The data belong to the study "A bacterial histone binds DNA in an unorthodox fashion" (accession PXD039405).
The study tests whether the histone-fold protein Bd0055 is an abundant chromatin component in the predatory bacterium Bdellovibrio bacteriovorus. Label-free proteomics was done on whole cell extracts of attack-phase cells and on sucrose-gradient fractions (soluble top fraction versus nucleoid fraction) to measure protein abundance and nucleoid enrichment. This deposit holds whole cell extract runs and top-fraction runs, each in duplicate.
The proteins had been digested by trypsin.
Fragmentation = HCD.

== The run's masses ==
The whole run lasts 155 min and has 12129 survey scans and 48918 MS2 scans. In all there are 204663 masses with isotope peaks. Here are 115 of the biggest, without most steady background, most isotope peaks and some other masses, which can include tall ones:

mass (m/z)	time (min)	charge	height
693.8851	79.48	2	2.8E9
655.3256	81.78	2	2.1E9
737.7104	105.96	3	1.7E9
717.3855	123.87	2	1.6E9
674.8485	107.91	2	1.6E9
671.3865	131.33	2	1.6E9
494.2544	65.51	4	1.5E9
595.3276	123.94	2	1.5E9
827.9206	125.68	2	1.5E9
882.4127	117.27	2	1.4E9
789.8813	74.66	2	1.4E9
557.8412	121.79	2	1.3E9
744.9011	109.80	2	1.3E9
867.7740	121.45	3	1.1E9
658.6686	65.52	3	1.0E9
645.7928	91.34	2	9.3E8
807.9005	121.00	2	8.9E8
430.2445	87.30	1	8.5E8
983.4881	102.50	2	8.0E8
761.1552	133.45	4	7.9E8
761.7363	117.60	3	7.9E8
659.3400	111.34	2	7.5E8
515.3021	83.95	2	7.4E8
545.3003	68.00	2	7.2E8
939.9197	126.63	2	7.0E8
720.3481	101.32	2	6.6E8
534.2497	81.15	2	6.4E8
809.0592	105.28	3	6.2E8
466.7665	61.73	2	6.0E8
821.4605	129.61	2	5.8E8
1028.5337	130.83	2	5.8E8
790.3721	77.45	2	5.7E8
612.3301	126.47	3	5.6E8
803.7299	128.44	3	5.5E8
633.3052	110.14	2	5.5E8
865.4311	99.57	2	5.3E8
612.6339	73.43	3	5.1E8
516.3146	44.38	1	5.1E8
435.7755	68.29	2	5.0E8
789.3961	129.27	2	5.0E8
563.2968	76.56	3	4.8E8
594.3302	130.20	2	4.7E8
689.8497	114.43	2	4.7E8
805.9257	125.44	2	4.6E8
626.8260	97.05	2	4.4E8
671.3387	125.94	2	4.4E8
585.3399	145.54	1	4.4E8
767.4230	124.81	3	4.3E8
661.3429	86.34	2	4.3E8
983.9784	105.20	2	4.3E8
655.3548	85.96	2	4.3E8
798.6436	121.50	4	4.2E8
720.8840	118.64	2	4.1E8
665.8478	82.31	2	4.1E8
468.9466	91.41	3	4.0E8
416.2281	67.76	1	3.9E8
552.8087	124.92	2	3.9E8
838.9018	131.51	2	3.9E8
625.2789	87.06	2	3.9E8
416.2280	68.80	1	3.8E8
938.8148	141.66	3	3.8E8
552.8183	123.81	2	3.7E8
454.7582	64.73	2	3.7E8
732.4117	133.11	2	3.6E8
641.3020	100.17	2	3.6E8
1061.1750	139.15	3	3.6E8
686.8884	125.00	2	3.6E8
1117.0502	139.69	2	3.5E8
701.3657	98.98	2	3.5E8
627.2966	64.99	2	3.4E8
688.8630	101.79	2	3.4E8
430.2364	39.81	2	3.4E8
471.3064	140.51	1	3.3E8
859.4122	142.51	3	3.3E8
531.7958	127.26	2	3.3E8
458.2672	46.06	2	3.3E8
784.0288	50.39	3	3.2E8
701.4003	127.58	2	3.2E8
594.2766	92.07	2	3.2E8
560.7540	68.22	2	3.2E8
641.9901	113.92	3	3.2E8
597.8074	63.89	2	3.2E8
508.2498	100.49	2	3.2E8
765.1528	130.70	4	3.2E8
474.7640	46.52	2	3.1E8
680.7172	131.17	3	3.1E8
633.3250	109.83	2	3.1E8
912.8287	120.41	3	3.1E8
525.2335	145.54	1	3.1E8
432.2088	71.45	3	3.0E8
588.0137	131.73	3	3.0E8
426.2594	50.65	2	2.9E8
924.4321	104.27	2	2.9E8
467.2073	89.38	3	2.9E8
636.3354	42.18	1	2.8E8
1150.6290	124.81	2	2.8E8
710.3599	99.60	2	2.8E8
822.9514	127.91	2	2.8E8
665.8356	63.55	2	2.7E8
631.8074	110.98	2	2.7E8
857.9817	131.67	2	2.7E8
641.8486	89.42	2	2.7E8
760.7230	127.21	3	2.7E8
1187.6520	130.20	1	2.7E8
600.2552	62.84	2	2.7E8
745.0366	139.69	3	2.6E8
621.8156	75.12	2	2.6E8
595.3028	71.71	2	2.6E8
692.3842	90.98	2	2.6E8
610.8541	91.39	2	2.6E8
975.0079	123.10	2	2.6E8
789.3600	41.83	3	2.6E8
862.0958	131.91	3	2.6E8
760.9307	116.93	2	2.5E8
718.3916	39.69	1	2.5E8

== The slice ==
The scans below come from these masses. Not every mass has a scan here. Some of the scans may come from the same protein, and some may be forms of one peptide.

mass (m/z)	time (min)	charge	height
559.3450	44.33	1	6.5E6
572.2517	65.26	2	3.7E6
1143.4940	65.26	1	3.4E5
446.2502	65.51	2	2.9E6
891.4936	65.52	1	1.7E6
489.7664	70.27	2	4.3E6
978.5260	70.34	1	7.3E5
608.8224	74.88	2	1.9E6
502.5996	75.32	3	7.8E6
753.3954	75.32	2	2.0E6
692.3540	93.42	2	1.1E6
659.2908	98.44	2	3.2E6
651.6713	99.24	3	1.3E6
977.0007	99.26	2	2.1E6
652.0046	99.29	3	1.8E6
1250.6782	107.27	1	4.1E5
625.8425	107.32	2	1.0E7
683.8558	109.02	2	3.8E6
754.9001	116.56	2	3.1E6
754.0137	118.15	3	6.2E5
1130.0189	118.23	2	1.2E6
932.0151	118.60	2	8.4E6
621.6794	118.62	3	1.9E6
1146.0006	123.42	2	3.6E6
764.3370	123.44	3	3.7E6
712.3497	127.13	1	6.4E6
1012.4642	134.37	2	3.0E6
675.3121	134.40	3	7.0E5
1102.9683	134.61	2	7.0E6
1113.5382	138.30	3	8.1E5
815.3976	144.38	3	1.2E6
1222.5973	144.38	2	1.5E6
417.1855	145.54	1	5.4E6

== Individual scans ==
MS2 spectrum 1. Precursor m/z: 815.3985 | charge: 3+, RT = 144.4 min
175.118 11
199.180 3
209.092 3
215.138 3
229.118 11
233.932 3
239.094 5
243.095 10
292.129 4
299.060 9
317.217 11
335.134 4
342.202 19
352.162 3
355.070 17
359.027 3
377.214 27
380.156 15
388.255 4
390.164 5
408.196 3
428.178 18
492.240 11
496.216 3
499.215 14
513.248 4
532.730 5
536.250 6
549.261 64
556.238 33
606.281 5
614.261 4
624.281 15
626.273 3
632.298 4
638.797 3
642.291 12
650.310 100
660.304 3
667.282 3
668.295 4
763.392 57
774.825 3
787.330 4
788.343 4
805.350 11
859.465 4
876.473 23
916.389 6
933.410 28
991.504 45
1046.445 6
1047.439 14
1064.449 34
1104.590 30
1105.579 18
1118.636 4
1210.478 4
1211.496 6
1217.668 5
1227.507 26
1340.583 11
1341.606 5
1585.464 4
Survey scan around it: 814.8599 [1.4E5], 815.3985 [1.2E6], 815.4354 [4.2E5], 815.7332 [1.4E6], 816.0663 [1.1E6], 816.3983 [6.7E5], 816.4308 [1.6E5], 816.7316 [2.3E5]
Peptide matches:
* EPGNPFYQMYILDLITGDTTR (0.99)
From: Component of the Tol biopolymer transport system (Bd2053, Q6MLF8)
Ion assignments:
175.118,y1
209.092,b2-H2O
215.138,IT internal
229.118,LD internal
292.129,YQ internal
342.202,ILD internal
377.214,y3
380.156,b4-H2O
408.196,MYI internal
492.240,y4
513.248,PGNPF internal
536.250,PFYQ internal
549.261,y5
624.281,b6-H2O
632.298,y6-H2O
642.291,b6
650.310,y6
763.392,y7
805.350,b7
876.473,y8
916.389,b8-NH3
933.410,b8
991.504,y9
1046.445,b9-H2O
1064.449,b9
1104.590,y10
1210.478,b10-NH3
1217.668,y11
1227.507,b10
1340.583,b11

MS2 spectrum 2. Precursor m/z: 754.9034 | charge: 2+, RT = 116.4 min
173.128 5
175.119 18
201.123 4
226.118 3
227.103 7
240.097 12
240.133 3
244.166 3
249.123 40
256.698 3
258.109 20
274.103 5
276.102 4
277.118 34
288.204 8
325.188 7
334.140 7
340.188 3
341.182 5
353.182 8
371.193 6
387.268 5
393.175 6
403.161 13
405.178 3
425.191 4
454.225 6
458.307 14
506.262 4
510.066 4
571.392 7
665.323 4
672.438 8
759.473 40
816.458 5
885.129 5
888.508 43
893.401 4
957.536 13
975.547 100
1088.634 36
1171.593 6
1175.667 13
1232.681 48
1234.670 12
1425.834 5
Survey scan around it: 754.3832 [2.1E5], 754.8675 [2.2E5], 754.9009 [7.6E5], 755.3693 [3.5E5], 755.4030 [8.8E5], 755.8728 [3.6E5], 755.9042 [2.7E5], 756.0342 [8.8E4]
Peptide matches:
* FEGSLSESTLAVLR (0.99)
From: Component of the Tol biopolymer transport system (Bd2053, Q6MLF8)
Ion assignments:
173.128,SL-CO internal
175.119,y1
201.123,SL internal
249.123,a2
274.103,EGS internal
277.118,b2
288.204,y2
334.140,b3
387.268,y3
403.161,b4-H2O
458.307,y4
571.392,y5
672.438,y6
759.473,y7
888.508,y8
957.536,y9-H2O
975.547,y9
1088.634,y10
1175.667,y11
1232.681,y12

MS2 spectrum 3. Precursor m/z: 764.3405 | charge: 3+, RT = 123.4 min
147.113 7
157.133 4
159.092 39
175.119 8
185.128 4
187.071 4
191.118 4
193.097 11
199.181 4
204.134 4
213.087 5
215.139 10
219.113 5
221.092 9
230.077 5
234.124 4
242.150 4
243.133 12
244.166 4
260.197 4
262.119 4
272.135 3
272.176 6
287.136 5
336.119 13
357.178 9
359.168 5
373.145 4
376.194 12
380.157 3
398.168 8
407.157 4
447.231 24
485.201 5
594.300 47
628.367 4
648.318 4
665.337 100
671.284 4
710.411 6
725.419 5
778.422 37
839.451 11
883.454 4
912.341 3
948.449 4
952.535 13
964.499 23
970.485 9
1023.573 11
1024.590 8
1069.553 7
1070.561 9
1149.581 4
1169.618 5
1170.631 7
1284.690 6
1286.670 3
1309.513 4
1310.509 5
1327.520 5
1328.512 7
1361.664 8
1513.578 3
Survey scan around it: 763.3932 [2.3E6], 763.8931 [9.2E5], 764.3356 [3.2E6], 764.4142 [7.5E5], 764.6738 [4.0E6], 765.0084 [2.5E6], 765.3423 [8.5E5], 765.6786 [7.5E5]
Peptide matches:
* GYDAEGSYSPDGQWIAFASNR (0.99)
From: Component of the Tol biopolymer transport system (Bd2053, Q6MLF8)
Ion assignments:
157.133,IA-CO internal
159.092,Imm-W
175.119,y1
185.128,IA internal
187.071,DA internal
191.118,AF-CO internal
193.097,a2
213.087,PD internal
219.113,AF internal
221.092,b2
272.135,y2-NH3
336.119,b3
359.168,y3-NH3
376.194,y3
398.168,PDGQ internal
407.157,b4
447.231,y4
594.300,y5
665.337,y6
778.422,y7
912.341,b9-H2O
964.499,y8
1149.581,y10
1327.520,b13
1328.512,b13 iso1
1361.664,y12
1513.578,b14

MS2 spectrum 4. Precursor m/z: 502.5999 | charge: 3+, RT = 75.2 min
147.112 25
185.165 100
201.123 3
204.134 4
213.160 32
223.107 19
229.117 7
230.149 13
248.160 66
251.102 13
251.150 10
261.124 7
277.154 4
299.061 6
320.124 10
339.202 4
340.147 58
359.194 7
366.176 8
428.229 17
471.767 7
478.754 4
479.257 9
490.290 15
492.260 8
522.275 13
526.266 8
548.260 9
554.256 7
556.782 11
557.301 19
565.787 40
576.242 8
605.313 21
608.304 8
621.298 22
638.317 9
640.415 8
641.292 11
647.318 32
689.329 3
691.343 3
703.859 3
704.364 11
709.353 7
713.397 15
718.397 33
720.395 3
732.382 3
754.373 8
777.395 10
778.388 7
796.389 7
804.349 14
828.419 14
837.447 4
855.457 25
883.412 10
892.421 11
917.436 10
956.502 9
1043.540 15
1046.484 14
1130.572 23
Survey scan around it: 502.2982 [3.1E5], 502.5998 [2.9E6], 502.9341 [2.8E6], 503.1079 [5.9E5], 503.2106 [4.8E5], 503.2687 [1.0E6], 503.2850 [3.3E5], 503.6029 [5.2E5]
Peptide matches:
* VLYSSTHLDLETK (0.99)
From: Component of the Tol biopolymer transport system (Bd2053, Q6MLF8)
Ion assignments:
147.112,y1
185.165,a2
201.123,LD-CO internal
213.160,b2
223.107,YS-CO internal
229.117,LD internal
230.149,y2-H2O
248.160,y2
251.102,YS internal
251.150,HL internal
277.154,LY internal
359.194,y3-H2O
366.176,HLD internal
428.229,y7++
478.754,y8++
479.257,HLDL internal
490.290,y4
522.275,y9++
556.782,y10-H2O++
565.787,y10++
605.313,y5
638.317,y11-H2O++
647.318,y11++
703.859,y12++
718.397,y6
837.447,y7-H2O
855.457,y7
956.502,y8
1043.540,y9
1130.572,y10

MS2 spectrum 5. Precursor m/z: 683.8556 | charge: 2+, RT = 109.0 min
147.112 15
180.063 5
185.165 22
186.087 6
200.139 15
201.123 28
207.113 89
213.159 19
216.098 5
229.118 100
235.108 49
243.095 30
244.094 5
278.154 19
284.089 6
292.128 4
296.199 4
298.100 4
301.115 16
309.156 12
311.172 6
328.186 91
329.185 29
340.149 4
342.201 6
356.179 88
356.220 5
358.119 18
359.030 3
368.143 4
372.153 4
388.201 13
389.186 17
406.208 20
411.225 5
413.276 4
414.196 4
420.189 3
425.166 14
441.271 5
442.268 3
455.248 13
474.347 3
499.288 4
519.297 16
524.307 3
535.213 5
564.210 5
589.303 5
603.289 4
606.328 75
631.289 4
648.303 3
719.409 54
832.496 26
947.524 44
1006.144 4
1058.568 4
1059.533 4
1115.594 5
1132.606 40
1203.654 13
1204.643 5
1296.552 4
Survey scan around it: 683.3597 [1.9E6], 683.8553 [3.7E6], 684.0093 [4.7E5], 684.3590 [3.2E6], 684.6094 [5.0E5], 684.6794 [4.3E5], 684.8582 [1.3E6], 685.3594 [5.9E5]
Peptide matches:
* YAGQDLISLQMK (0.99)
From: Component of the Tol biopolymer transport system (Bd2053, Q6MLF8)
Ion assignments:
147.112,y1
186.087,GQ internal
201.123,IS internal
207.113,a2
216.098,QD-CO internal
229.118,DL internal
235.108,b2
244.094,QD internal
278.154,y2
292.128,b3
301.115,GQD internal
311.172,SLQ-H2O internal
329.185,SLQ internal
342.201,DLI internal
372.153,AGQD internal
388.201,y3-H2O
389.186,y3-NH3
406.208,y3
414.196,GQDL internal
420.189,b4
442.268,ISLQ internal
519.297,y4
535.213,b5
589.303,y5-NH3
606.328,y5
648.303,b6
719.409,y6
832.496,y7
947.524,y8
1058.568,y9-NH3
1115.594,y10-NH3
1132.606,y10
1203.654,y11

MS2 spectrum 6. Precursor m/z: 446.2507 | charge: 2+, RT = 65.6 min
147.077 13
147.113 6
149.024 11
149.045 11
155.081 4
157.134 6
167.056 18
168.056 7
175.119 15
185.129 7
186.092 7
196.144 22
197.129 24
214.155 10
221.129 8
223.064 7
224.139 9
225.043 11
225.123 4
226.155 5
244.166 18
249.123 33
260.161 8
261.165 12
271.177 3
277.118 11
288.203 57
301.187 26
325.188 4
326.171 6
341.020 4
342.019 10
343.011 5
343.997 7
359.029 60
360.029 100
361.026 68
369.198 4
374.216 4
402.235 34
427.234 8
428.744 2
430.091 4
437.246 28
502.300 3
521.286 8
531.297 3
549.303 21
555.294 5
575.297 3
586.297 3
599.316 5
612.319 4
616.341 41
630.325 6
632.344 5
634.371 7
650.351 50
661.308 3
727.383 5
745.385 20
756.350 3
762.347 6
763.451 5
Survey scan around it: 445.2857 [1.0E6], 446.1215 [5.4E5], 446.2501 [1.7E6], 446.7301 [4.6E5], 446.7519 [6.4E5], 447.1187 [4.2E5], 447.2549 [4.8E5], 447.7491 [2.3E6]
Peptide matches:
* QLTFTGPK (0.99)
From: Component of the Tol biopolymer transport system (Bd2053, Q6MLF8)
Ion assignments:
147.113,y1
214.155,a2
224.139,b2-H2O
225.123,b2-NH3
226.155,y2-H2O
244.166,y2
301.187,y3
325.188,b3-H2O
326.171,b3-NH3
402.235,y4
437.246,prec-H2O++
531.297,y5-H2O
549.303,y5
630.325,b6-H2O
632.344,y6-H2O
650.351,y6
727.383,b7-H2O
745.385,b7

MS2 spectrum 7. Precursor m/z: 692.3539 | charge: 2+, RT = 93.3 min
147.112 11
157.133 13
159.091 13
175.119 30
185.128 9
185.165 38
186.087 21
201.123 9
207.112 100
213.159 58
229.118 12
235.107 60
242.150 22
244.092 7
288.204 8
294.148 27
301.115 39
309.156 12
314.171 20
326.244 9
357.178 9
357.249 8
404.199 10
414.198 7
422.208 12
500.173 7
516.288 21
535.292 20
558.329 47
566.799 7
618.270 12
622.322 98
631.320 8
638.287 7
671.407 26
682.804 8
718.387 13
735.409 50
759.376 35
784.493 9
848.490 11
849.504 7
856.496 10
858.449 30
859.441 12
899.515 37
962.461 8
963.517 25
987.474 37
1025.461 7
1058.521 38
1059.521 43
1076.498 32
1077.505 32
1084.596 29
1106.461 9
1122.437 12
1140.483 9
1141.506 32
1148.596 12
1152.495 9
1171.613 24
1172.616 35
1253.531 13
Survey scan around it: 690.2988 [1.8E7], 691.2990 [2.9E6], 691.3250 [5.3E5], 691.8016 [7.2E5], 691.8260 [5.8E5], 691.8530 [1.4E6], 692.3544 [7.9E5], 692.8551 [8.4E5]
Peptide matches:
* YAGQDLISLQM(ox)K picked at isotope +1 (0.99)
From: Component of the Tol biopolymer transport system (Bd2053, Q6MLF8)
Ion assignments:
147.112,y1
207.112,a2
235.107,b2
294.148,y2
301.115,GQD internal
357.178,QDL internal
414.198,GQDL internal
422.208,y3
535.292,y4
622.322,y5
671.407,y6-CH4SO
735.409,y6
784.493,y7-CH4SO
848.490,y7
899.515,y8-CH4SO
963.517,y8
1084.596,y10-CH4SO
1148.596,y10

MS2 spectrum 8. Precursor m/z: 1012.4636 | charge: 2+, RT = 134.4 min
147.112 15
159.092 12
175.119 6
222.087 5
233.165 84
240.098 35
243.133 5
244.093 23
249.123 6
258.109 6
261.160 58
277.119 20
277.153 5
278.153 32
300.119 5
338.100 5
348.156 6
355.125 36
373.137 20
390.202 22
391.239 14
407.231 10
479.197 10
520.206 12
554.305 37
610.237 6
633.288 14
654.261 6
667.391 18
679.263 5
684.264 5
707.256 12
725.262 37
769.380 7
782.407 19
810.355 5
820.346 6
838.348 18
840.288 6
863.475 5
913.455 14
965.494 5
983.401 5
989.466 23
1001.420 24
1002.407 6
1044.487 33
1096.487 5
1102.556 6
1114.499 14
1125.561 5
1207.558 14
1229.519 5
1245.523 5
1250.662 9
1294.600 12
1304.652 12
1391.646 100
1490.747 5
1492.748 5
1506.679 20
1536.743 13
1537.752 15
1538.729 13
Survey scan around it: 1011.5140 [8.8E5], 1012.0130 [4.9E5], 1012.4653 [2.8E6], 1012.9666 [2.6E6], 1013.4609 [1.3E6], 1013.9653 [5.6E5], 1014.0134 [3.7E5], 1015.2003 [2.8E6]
Peptide matches:
* LFEQDPSYMMDIYIMK (0.99)
From: Component of the Tol biopolymer transport system (Bd2053, Q6MLF8)
Ion assignments:
147.112,y1
233.165,a2
240.098,EQ-H2O internal
244.093,QD internal
249.123,FE-CO internal
258.109,EQ internal
261.160,b2
277.119,FE internal
277.153,IY internal
278.153,y2
300.119,DPS internal
348.156,PSY internal
355.125,EQD-H2O internal
373.137,EQD internal
390.202,b3
391.239,y3
479.197,PSYM internal
520.206,FEQD internal
554.305,y4
610.237,PSYMM internal
633.288,b5
667.391,y5
725.262,PSYMMD internal
782.407,y6
913.455,y7
1044.487,y8
1207.558,y9
1294.600,y10
1391.646,y11
1506.679,y12

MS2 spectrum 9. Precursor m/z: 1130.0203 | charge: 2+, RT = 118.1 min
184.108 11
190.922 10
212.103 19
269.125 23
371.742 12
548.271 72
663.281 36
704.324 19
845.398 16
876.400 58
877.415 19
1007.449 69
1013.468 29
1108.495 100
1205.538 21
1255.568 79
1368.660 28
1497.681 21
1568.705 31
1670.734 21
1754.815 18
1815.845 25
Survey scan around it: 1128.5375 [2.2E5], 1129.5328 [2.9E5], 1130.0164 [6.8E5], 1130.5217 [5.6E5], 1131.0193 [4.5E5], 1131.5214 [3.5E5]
Peptide matches:
* FSPNGSTAEIFTMNVDGSEQK (0.90)
From: Component of the Tol biopolymer transport system (Bd2053, Q6MLF8)
Ion assignments:
184.108,PN-CO internal
212.103,PN internal
269.125,PNG internal
548.271,y5
876.400,y8
1007.449,y9
1108.495,y10
1255.568,y11
1368.660,y12
1497.681,b14
1568.705,y14

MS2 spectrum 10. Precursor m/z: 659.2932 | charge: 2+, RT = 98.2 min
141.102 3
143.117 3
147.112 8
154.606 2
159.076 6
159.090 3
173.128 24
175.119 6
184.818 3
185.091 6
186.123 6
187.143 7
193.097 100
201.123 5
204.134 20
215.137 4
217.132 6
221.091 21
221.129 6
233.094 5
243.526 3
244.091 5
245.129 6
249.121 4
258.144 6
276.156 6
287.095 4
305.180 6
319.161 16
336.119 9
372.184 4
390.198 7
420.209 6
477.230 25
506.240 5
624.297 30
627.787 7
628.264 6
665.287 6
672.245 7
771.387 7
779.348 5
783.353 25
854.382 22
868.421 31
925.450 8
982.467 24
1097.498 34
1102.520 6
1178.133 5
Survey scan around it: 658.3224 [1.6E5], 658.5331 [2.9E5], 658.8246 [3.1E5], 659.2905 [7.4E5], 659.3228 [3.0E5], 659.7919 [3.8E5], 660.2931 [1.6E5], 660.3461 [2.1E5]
Peptide matches:
* GYDGGPFFSADGK (0.99)
From: Component of the Tol biopolymer transport system (Bd2053, Q6MLF8)
Ion assignments:
147.112,y1
159.076,SA internal
186.123,y2-H2O
193.097,a2
204.134,y2
217.132,PF-CO internal
221.091,b2
244.091,ADG internal
245.129,PF internal
319.161,y3
336.119,b3
372.184,y4-H2O
390.198,y4
477.230,y5
624.297,y6
868.421,y8
925.450,y9
982.467,y10
1097.498,y11

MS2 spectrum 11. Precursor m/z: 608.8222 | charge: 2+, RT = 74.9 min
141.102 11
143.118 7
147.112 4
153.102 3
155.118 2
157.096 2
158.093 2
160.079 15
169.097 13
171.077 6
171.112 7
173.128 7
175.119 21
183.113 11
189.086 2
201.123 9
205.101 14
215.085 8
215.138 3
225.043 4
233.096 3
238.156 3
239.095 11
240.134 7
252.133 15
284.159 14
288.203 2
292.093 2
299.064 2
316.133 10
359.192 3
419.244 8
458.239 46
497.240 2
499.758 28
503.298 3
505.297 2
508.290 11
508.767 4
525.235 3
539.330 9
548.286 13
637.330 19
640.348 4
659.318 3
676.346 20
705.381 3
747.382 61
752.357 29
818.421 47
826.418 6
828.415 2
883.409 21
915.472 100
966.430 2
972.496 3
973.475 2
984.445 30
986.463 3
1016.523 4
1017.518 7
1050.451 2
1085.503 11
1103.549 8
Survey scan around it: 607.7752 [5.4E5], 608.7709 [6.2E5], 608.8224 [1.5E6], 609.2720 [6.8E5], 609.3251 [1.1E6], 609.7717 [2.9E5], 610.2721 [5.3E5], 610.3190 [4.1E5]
Peptide matches:
* LSTPAAQEMIR (0.99)
From: Component of the Tol biopolymer transport system (Bd2053, Q6MLF8)
Ion assignments:
141.102,PA-CO internal
158.093,y1-NH3
169.097,PA internal
171.077,ST-H2O internal
173.128,a2
175.119,y1
183.113,b2-H2O
189.086,ST internal
201.123,b2
240.134,PAA internal
284.159,b3-H2O
288.203,y2
419.244,y3
458.239,y8++
499.758,y9-H2O++
508.767,y9++
548.286,y4
659.318,y5-NH3
676.346,y5
747.382,y6
818.421,y7
915.472,y8
1016.523,y9
1103.549,y10
Further peaks fit a co-eluting peptide: MTTMDEYVAR, charge 2, m/z 608.77; its peaks: b2 233.096, y4 508.290, y5 637.330, y6 752.357, y8 984.445

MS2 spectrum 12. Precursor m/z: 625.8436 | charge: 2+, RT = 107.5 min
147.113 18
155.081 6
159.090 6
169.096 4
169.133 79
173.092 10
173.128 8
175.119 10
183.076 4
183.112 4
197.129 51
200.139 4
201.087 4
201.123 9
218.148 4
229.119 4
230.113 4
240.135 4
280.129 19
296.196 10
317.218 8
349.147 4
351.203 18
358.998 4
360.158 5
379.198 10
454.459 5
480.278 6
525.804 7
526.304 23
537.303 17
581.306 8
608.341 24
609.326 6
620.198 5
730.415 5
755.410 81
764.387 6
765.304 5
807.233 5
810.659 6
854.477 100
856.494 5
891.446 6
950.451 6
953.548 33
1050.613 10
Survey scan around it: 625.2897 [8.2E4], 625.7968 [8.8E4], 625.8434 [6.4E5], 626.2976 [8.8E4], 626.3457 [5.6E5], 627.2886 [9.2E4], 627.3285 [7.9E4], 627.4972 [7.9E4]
Peptide matches:
* EAPVVFAGYGIK (0.99)
From: Component of the Tol biopolymer transport system (Bd2053, Q6MLF8)
Ion assignments:
147.113,y1
169.096,AP internal
169.133,PV-CO internal
173.092,a2
183.076,b2-H2O
197.129,PV internal
201.087,b2
280.129,b3-H2O
296.196,PVV internal
317.218,y3
379.198,b4-H2O
480.278,y4
525.804,y10++
537.303,y5
608.341,y6
755.410,y7
854.477,y8
953.548,y9

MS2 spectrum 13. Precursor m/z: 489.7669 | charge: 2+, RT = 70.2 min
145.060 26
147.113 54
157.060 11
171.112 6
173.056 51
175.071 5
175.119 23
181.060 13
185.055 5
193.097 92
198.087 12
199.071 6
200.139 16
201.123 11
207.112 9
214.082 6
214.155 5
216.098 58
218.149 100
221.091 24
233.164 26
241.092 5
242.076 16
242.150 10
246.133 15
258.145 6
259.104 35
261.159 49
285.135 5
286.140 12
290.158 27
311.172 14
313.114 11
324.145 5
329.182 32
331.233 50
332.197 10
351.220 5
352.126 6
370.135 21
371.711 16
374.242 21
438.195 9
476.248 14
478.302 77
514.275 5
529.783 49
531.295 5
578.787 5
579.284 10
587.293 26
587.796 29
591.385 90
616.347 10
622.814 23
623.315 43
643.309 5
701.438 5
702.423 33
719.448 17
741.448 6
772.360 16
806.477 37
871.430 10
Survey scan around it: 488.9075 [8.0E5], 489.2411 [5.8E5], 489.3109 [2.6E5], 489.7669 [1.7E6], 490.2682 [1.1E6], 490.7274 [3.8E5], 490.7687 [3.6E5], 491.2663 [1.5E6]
Peptide matches:
* GDSQIFIAK (0.99)
From: Component of the Tol biopolymer transport system (Bd2053, Q6MLF8)
Ion assignments:
145.060,a2
147.113,y1
173.056,b2
198.087,SQ-H2O internal
200.139,y2-H2O
201.123,y2-NH3
214.155,QI-CO internal
216.098,SQ internal
218.149,y2
233.164,IF-CO internal
242.076,b3-H2O
242.150,QI internal
261.159,IF internal
311.172,SQI-H2O internal
329.182,SQI internal
331.233,y3
332.197,FIA internal
370.135,b4-H2O
374.242,IFI internal
476.248,SQIF internal
478.302,y4
591.385,y5
702.423,y6-NH3
719.448,y6
806.477,y7

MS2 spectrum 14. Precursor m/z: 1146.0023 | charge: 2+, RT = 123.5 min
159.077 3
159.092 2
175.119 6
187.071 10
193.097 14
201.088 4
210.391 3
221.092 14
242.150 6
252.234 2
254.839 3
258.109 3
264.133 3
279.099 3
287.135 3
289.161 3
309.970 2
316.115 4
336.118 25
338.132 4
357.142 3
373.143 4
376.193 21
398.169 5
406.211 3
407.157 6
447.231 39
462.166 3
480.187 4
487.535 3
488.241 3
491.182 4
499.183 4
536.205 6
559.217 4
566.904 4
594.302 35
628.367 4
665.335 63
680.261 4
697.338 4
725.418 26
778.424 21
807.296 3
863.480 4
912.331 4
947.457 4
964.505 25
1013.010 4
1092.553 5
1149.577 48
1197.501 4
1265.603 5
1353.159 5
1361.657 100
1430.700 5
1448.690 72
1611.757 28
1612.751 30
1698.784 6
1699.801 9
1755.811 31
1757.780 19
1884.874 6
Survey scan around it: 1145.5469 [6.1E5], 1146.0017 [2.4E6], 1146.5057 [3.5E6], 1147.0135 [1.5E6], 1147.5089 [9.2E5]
The same neutral mass as scan 3, in a different charge state and at about the same time. Shared peaks include scan 3's y3, y4, y5, y6, y7, y8, y10 and y12.
Peptide matches:
* GYDAEGSYSPDGQWIAFASNR (0.99)
From: Component of the Tol biopolymer transport system (Bd2053, Q6MLF8)
Ion assignments:
159.077,AS internal
159.092,Imm-W
175.119,y1
187.071,DA internal
193.097,a2
201.088,AE internal
221.092,b2
258.109,AEG internal
279.099,YD internal
289.161,y2
316.115,DAE internal
336.118,b3
338.132,SYS internal
357.142,SPDG internal
376.193,y3
398.169,PDGQ internal
407.157,b4
447.231,y4
536.205,b5
594.302,y5
665.335,y6
680.261,b7
778.424,y7
912.331,b9-H2O
964.505,y8
1092.553,y9
1149.577,y10
1361.657,y12
1448.690,y13
1611.757,y14
1612.751,y14 iso1
1698.784,y15
1699.801,y15 iso1
1755.811,y16

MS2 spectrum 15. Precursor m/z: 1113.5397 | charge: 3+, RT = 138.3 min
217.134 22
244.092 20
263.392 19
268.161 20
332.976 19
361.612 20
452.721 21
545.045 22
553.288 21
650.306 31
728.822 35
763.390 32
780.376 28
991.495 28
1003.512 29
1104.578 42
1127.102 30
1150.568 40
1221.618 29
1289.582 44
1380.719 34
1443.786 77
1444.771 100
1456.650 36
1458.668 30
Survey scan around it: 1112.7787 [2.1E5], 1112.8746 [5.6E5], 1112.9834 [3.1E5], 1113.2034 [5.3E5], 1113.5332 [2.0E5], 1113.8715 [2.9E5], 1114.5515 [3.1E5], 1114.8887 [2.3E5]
Peptide matches:
* MIFQSEREPGNPFYQMYILDLITGDTTR picked at isotope +3 (0.35)
* MIFQSEREPGNPFYQ(deam)MYILDLITGDTTR picked at isotope +2 (0.20)
The extra dalton could be deamidation or an isotope peak.
From: Component of the Tol biopolymer transport system (Bd2053, Q6MLF8), if the peptide is right
Ion assignments for the leading candidate:
217.134,a2
650.306,y6
763.390,y7
991.495,y9
1104.578,y10
1289.582,b11
1380.719,y12

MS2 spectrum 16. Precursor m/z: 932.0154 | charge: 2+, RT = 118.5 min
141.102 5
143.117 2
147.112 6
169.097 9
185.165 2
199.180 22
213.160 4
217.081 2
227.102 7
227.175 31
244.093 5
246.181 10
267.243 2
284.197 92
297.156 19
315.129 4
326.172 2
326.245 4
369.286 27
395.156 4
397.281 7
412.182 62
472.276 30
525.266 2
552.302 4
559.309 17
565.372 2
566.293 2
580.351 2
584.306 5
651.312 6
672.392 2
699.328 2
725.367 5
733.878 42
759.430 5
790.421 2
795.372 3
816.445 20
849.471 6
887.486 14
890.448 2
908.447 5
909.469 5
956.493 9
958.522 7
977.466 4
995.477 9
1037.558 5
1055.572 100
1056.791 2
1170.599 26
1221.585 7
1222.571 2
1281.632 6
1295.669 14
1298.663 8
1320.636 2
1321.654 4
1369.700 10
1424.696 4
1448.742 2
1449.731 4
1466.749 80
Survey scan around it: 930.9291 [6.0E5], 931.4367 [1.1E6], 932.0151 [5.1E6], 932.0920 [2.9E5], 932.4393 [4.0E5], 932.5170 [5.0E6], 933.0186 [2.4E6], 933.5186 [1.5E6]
Peptide matches:
* LLGLPAQDPAAGSLSPEVK (0.99)
From: Component of the Tol biopolymer transport system (Bd2053, Q6MLF8)
Ion assignments:
141.102,PA-CO internal
147.112,y1
169.097,PA internal
199.180,a2
227.102,PE internal
227.175,b2
244.093,QD internal
246.181,y2
284.197,b3
297.156,PAQ internal
315.129,AQD internal
326.172,PEV internal
369.286,a4
397.281,b4
412.182,PAQD internal
472.276,y4
559.309,y5
565.372,b6
672.392,y6
725.367,y15-NH3++
733.878,y15++
759.430,y7
790.421,y16++
816.445,y8
887.486,y9
958.522,y10
1037.558,y11-H2O
1055.572,y11
1170.599,y12
1281.632,y13-NH3
1298.663,y13
1369.700,y14
1448.742,y15-H2O
1449.731,y15-NH3
1466.749,y15

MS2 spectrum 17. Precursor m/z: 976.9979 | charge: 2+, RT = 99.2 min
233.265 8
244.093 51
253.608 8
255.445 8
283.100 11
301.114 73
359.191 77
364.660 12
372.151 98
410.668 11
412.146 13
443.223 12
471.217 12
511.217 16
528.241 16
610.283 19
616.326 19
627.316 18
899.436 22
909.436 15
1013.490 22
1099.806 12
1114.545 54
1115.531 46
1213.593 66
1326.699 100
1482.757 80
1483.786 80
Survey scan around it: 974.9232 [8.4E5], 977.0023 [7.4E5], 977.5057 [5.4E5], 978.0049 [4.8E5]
Peptide matches:
* NEGAVGVIVTNGPESGLPDK (0.99)
From: Component of the Tol biopolymer transport system (Bd2053, Q6MLF8)
Ion assignments:
244.093,b2
283.100,b3-H2O
301.114,b3
359.191,y3
372.151,b4
443.223,a5
471.217,b5
511.217,b6-NH3
528.241,b6
610.283,b7-NH3
616.326,y6
627.316,b7
899.436,y9
1013.490,y10
1114.545,y11
1213.593,y12
1326.699,y13
1482.757,y15

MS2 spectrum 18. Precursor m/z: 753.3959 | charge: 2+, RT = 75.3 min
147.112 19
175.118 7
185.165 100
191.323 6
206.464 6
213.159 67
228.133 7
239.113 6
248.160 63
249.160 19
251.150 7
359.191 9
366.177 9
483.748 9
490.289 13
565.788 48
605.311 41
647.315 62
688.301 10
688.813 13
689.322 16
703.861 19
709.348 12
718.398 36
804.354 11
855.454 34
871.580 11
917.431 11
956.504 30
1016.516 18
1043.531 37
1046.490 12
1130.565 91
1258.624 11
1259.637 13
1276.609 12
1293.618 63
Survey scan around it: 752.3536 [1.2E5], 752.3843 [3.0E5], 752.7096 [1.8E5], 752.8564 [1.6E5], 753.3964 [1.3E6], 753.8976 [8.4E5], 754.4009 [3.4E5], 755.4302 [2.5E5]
Same neutral mass as scan 4, in a different charge state and at about the same time. The peaks in common include scan 4's y6, y7, y8, y9, y10, y10++, y11++ and y12++.
Peptide matches:
* VLYSSTHLDLETK (0.99)
From: Component of the Tol biopolymer transport system (Bd2053, Q6MLF8)
Ion assignments:
147.112,y1
185.165,a2
213.159,b2
239.113,TH internal
248.160,y2
251.150,HL internal
359.191,y3-H2O
366.177,HLD internal
490.289,y4
565.788,y10++
605.311,y5
647.315,y11++
703.861,y12++
718.398,y6
855.454,y7
956.504,y8
1016.516,b9
1043.531,y9
1130.565,y10
1258.624,b11
1259.637,b11 iso1
1276.609,y11-NH3
1293.618,y11

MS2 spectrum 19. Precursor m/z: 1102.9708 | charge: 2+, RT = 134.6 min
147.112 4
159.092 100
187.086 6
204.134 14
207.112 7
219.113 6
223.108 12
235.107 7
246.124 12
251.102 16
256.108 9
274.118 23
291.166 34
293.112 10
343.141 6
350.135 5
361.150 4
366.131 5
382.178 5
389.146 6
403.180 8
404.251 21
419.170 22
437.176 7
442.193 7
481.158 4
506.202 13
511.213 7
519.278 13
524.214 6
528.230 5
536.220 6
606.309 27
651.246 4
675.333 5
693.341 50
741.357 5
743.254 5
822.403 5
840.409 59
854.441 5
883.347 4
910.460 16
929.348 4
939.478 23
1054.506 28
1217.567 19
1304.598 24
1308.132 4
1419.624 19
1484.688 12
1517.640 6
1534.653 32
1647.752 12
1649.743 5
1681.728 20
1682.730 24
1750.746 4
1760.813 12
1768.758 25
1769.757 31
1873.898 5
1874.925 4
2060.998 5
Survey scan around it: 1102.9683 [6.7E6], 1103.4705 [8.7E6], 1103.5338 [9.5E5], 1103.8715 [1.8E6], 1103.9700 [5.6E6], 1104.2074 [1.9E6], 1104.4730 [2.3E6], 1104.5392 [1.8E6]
Peptide matches:
* YSWSFDDSYDVFSSDLSGK (0.99)
From: Component of the Tol biopolymer transport system (Bd2053, Q6MLF8)
Ion assignments:
147.112,y1
159.092,Imm-W
204.134,y2
207.112,SF-CO internal
223.108,a2
235.107,SF internal
246.124,SW-CO internal
251.102,b2
256.108,SW-H2O internal
274.118,SW internal
291.166,y3
343.141,SWS-H2O internal
350.135,SFD internal
361.150,SWS internal
366.131,DSY internal
403.180,SSDL internal
404.251,y4
419.170,b3-H2O
481.158,DDSY internal
506.202,b4-H2O
519.278,y5
524.214,b4
606.309,y6
675.333,y7-H2O
693.341,y7
822.403,y8-H2O
840.409,y8
939.478,y9
1054.506,y10
1217.567,y11
1304.598,y12
1419.624,y13
1517.640,y14-NH3
1534.653,y14
1681.728,y15
1682.730,y15 iso1
1750.746,y16-H2O
1768.758,y16
1769.757,y16 iso1

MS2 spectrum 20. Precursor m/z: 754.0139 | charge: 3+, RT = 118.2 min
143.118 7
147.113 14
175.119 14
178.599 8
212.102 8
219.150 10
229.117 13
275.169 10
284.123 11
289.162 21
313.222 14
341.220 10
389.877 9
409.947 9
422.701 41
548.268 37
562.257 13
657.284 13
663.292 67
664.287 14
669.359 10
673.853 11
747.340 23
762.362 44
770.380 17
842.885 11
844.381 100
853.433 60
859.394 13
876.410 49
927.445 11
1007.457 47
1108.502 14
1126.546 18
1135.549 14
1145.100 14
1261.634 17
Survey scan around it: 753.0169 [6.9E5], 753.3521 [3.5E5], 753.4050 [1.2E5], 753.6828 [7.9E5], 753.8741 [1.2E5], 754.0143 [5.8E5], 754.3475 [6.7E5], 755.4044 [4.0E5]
Peptide matches:
* FSPNGSTAEIFTMNVDGSEQK picked at isotope +1 (0.90)
From: Component of the Tol biopolymer transport system (Bd2053, Q6MLF8)
Ion assignments:
147.113,y1
275.169,y2
548.268,y5
663.292,y6
762.362,y7
859.394,y8-NH3
876.410,y8
1007.457,y9
1108.502,y10

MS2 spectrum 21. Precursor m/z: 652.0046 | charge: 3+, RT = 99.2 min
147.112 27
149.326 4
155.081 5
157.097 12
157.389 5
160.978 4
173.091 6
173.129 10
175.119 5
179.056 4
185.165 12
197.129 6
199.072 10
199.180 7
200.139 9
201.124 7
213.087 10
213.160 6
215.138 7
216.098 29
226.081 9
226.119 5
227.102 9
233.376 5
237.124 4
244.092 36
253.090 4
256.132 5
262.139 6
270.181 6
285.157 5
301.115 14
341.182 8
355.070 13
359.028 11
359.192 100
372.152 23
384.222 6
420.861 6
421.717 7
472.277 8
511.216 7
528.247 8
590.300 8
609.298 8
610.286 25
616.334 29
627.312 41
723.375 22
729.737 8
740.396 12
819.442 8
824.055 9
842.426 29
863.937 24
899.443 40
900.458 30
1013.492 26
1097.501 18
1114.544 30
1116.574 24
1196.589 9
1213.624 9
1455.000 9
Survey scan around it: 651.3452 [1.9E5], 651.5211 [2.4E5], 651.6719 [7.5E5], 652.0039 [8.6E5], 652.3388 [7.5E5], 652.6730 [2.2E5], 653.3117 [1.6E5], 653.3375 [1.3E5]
Peptide matches:
* NEGAVGVIVTNGPESGLPDK picked at isotope +1 (0.99)
From: Component of the Tol biopolymer transport system (Bd2053, Q6MLF8)
Ion assignments:
147.112,y1
155.081,GP internal
157.097,VG internal
173.129,VT-CO internal
185.165,VI-CO internal
201.124,VT internal
213.087,PD internal
213.160,VI internal
216.098,a2
226.081,b2-H2O
227.102,PE internal
244.092,b2
262.139,y2
270.181,GVI internal
285.157,GAVG internal
301.115,b3
341.182,y3-H2O
359.192,y3
372.152,b4
421.717,y8++
472.277,y4
511.216,b6-NH3
528.247,b6
609.298,b7-H2O
610.286,b7-NH3
616.334,y6
627.312,b7
723.375,b8-NH3
740.396,b8
842.426,y8
899.443,y9
1013.492,y10
1097.501,y11-NH3
1114.544,y11
1196.589,y12-NH3
1213.624,y12

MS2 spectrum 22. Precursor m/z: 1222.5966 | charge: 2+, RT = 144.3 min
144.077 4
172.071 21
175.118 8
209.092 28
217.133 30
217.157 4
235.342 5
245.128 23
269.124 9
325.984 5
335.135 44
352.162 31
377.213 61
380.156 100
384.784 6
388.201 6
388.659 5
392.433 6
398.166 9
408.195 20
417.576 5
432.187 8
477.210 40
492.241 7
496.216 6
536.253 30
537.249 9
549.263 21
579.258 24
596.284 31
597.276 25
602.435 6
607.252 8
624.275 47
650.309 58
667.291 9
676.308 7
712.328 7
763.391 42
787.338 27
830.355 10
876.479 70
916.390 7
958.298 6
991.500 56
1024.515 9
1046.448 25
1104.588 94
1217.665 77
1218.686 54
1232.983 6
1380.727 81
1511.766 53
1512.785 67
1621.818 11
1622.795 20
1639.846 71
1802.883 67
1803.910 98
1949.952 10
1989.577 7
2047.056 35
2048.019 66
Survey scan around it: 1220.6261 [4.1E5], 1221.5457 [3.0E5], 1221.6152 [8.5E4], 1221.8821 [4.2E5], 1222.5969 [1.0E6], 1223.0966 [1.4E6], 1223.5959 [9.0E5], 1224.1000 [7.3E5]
The same neutral mass as scan 1, at another charge and at about the same time. Shared peaks include scan 1's y4, y5, y6, y7, y8, y9, y10 and y11.
Peptide matches:
* EPGNPFYQMYILDLITGDTTR (0.99)
From: Component of the Tol biopolymer transport system (Bd2053, Q6MLF8)
Ion assignments:
144.077,GN-CO internal
172.071,GN internal
175.118,y1
209.092,b2-H2O
217.133,PF-CO internal
245.128,PF internal
269.124,PGN internal
377.213,y3
380.156,b4-H2O
398.166,b4
408.195,MYI internal
477.210,b5-H2O
492.241,y4
536.253,PFYQ internal
549.263,y5
624.275,b6-H2O
650.309,y6
667.291,PFYQM internal
676.308,PGNPFY internal
763.391,y7
787.338,b7-H2O
830.355,PFYQMY internal
876.479,y8
916.390,b8-NH3
991.500,y9
1046.448,b9-H2O
1104.588,y10
1217.665,y11
1380.727,y12
1511.766,y13
1621.818,y14-H2O
1622.795,y14-NH3
1639.846,y14
1802.883,y15
1949.952,y16
2047.056,y17

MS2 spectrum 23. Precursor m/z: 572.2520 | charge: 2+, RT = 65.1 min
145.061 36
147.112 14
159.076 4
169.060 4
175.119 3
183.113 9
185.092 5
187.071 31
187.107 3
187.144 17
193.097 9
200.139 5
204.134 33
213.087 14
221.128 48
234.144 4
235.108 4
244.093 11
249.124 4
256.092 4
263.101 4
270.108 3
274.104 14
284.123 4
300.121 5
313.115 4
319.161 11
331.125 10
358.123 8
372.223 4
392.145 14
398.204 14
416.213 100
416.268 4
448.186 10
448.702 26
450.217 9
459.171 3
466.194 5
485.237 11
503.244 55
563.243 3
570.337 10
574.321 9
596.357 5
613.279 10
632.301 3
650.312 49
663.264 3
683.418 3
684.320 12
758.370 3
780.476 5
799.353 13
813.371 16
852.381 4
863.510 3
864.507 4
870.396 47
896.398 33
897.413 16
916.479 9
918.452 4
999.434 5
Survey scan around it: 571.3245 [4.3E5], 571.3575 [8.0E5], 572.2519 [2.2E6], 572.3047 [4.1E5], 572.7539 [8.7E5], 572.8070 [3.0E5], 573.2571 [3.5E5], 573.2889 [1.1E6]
Peptide matches:
* SGEGYFSPDGK (0.99)
From: Component of the Tol biopolymer transport system (Bd2053, Q6MLF8)
Ion assignments:
145.061,b2
147.112,y1
159.076,GE-CO internal
169.060,GE-H2O internal
185.092,SP internal
187.071,GE internal
187.107,y2-NH3
204.134,y2
213.087,PD internal
235.108,FS internal
244.093,GEG internal
256.092,b3-H2O
270.108,PDG internal
274.104,b3
300.121,SPD internal
313.115,b4-H2O
319.161,y3
331.125,b4
398.204,y4-H2O
416.213,y4
485.237,y5-H2O
503.244,y5
563.243,prec-H2O++
632.301,y6-H2O
650.312,y6
813.371,y7
852.381,y8-H2O
870.396,y8
999.434,y9

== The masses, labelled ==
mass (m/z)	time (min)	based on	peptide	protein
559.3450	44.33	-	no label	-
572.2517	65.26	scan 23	SGEGYFSPDGK	Component of the Tol biopolymer transport system (Q6MLF8)
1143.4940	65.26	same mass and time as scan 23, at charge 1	SGEGYFSPDGK	Component of the Tol biopolymer transport system (Q6MLF8)
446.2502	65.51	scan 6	QLTFTGPK	Component of the Tol biopolymer transport system (Q6MLF8)
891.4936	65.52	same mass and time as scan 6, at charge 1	QLTFTGPK	Component of the Tol biopolymer transport system (Q6MLF8)
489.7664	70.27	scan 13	GDSQIFIAK	Component of the Tol biopolymer transport system (Q6MLF8)
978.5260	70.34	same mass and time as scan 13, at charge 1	GDSQIFIAK	Component of the Tol biopolymer transport system (Q6MLF8)
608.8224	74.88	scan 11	LSTPAAQEMIR	Component of the Tol biopolymer transport system (Q6MLF8)
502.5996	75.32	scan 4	VLYSSTHLDLETK	Component of the Tol biopolymer transport system (Q6MLF8)
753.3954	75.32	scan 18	VLYSSTHLDLETK	Component of the Tol biopolymer transport system (Q6MLF8)
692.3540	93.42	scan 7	YAGQDLISLQM(ox)K picked at isotope +1	Component of the Tol biopolymer transport system (Q6MLF8)
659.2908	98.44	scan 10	GYDGGPFFSADGK	Component of the Tol biopolymer transport system (Q6MLF8)
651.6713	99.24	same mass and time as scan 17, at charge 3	NEGAVGVIVTNGPESGLPDK	Component of the Tol biopolymer transport system (Q6MLF8)
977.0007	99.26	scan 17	NEGAVGVIVTNGPESGLPDK	Component of the Tol biopolymer transport system (Q6MLF8)
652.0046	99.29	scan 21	NEGAVGVIVTNGPESGLPDK picked at isotope +1	Component of the Tol biopolymer transport system (Q6MLF8)
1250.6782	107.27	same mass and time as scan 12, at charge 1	EAPVVFAGYGIK	Component of the Tol biopolymer transport system (Q6MLF8)
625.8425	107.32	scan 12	EAPVVFAGYGIK	Component of the Tol biopolymer transport system (Q6MLF8)
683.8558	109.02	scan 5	YAGQDLISLQMK	Component of the Tol biopolymer transport system (Q6MLF8)
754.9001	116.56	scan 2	FEGSLSESTLAVLR	Component of the Tol biopolymer transport system (Q6MLF8)
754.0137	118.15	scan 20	FSPNGSTAEIFTMNVDGSEQK picked at isotope +1	Component of the Tol biopolymer transport system (Q6MLF8)
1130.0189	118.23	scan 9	FSPNGSTAEIFTMNVDGSEQK	Component of the Tol biopolymer transport system (Q6MLF8)
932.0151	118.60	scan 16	LLGLPAQDPAAGSLSPEVK	Component of the Tol biopolymer transport system (Q6MLF8)
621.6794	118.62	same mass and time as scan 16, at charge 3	LLGLPAQDPAAGSLSPEVK	Component of the Tol biopolymer transport system (Q6MLF8)
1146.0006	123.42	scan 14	GYDAEGSYSPDGQWIAFASNR	Component of the Tol biopolymer transport system (Q6MLF8)
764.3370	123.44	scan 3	GYDAEGSYSPDGQWIAFASNR	Component of the Tol biopolymer transport system (Q6MLF8)
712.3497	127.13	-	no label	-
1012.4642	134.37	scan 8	LFEQDPSYMMDIYIMK	Component of the Tol biopolymer transport system (Q6MLF8)
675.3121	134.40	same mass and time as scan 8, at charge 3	LFEQDPSYMMDIYIMK	Component of the Tol biopolymer transport system (Q6MLF8)
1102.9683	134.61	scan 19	YSWSFDDSYDVFSSDLSGK	Component of the Tol biopolymer transport system (Q6MLF8)
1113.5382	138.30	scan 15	MIFQSEREPGNPFYQMYILDLITGDTTR picked at isotope +3 (only a guess)	Component of the Tol biopolymer transport system (Q6MLF8), if the peptide is right
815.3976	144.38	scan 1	EPGNPFYQMYILDLITGDTTR	Component of the Tol biopolymer transport system (Q6MLF8)
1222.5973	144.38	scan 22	EPGNPFYQMYILDLITGDTTR	Component of the Tol biopolymer transport system (Q6MLF8)
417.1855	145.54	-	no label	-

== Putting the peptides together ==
- Scans 1, 2, 3, 4, 5, 6, 7, 8, 9, 10, 11, 12, 13, 14, 16, 17, 18, 19, 20, 21, 22 and 23: 16 peptides of Component of the Tol biopolymer transport system (Bd2053, Q6MLF8). These scans cover residues 56-74, 83-103, 123-135, 153-171, 181-201, 215-230, 244-256, 263-283, 360-368, 377-395, 493-504, 560-579 and 585-621 of its 974 residues. Scan 15 may belong here too.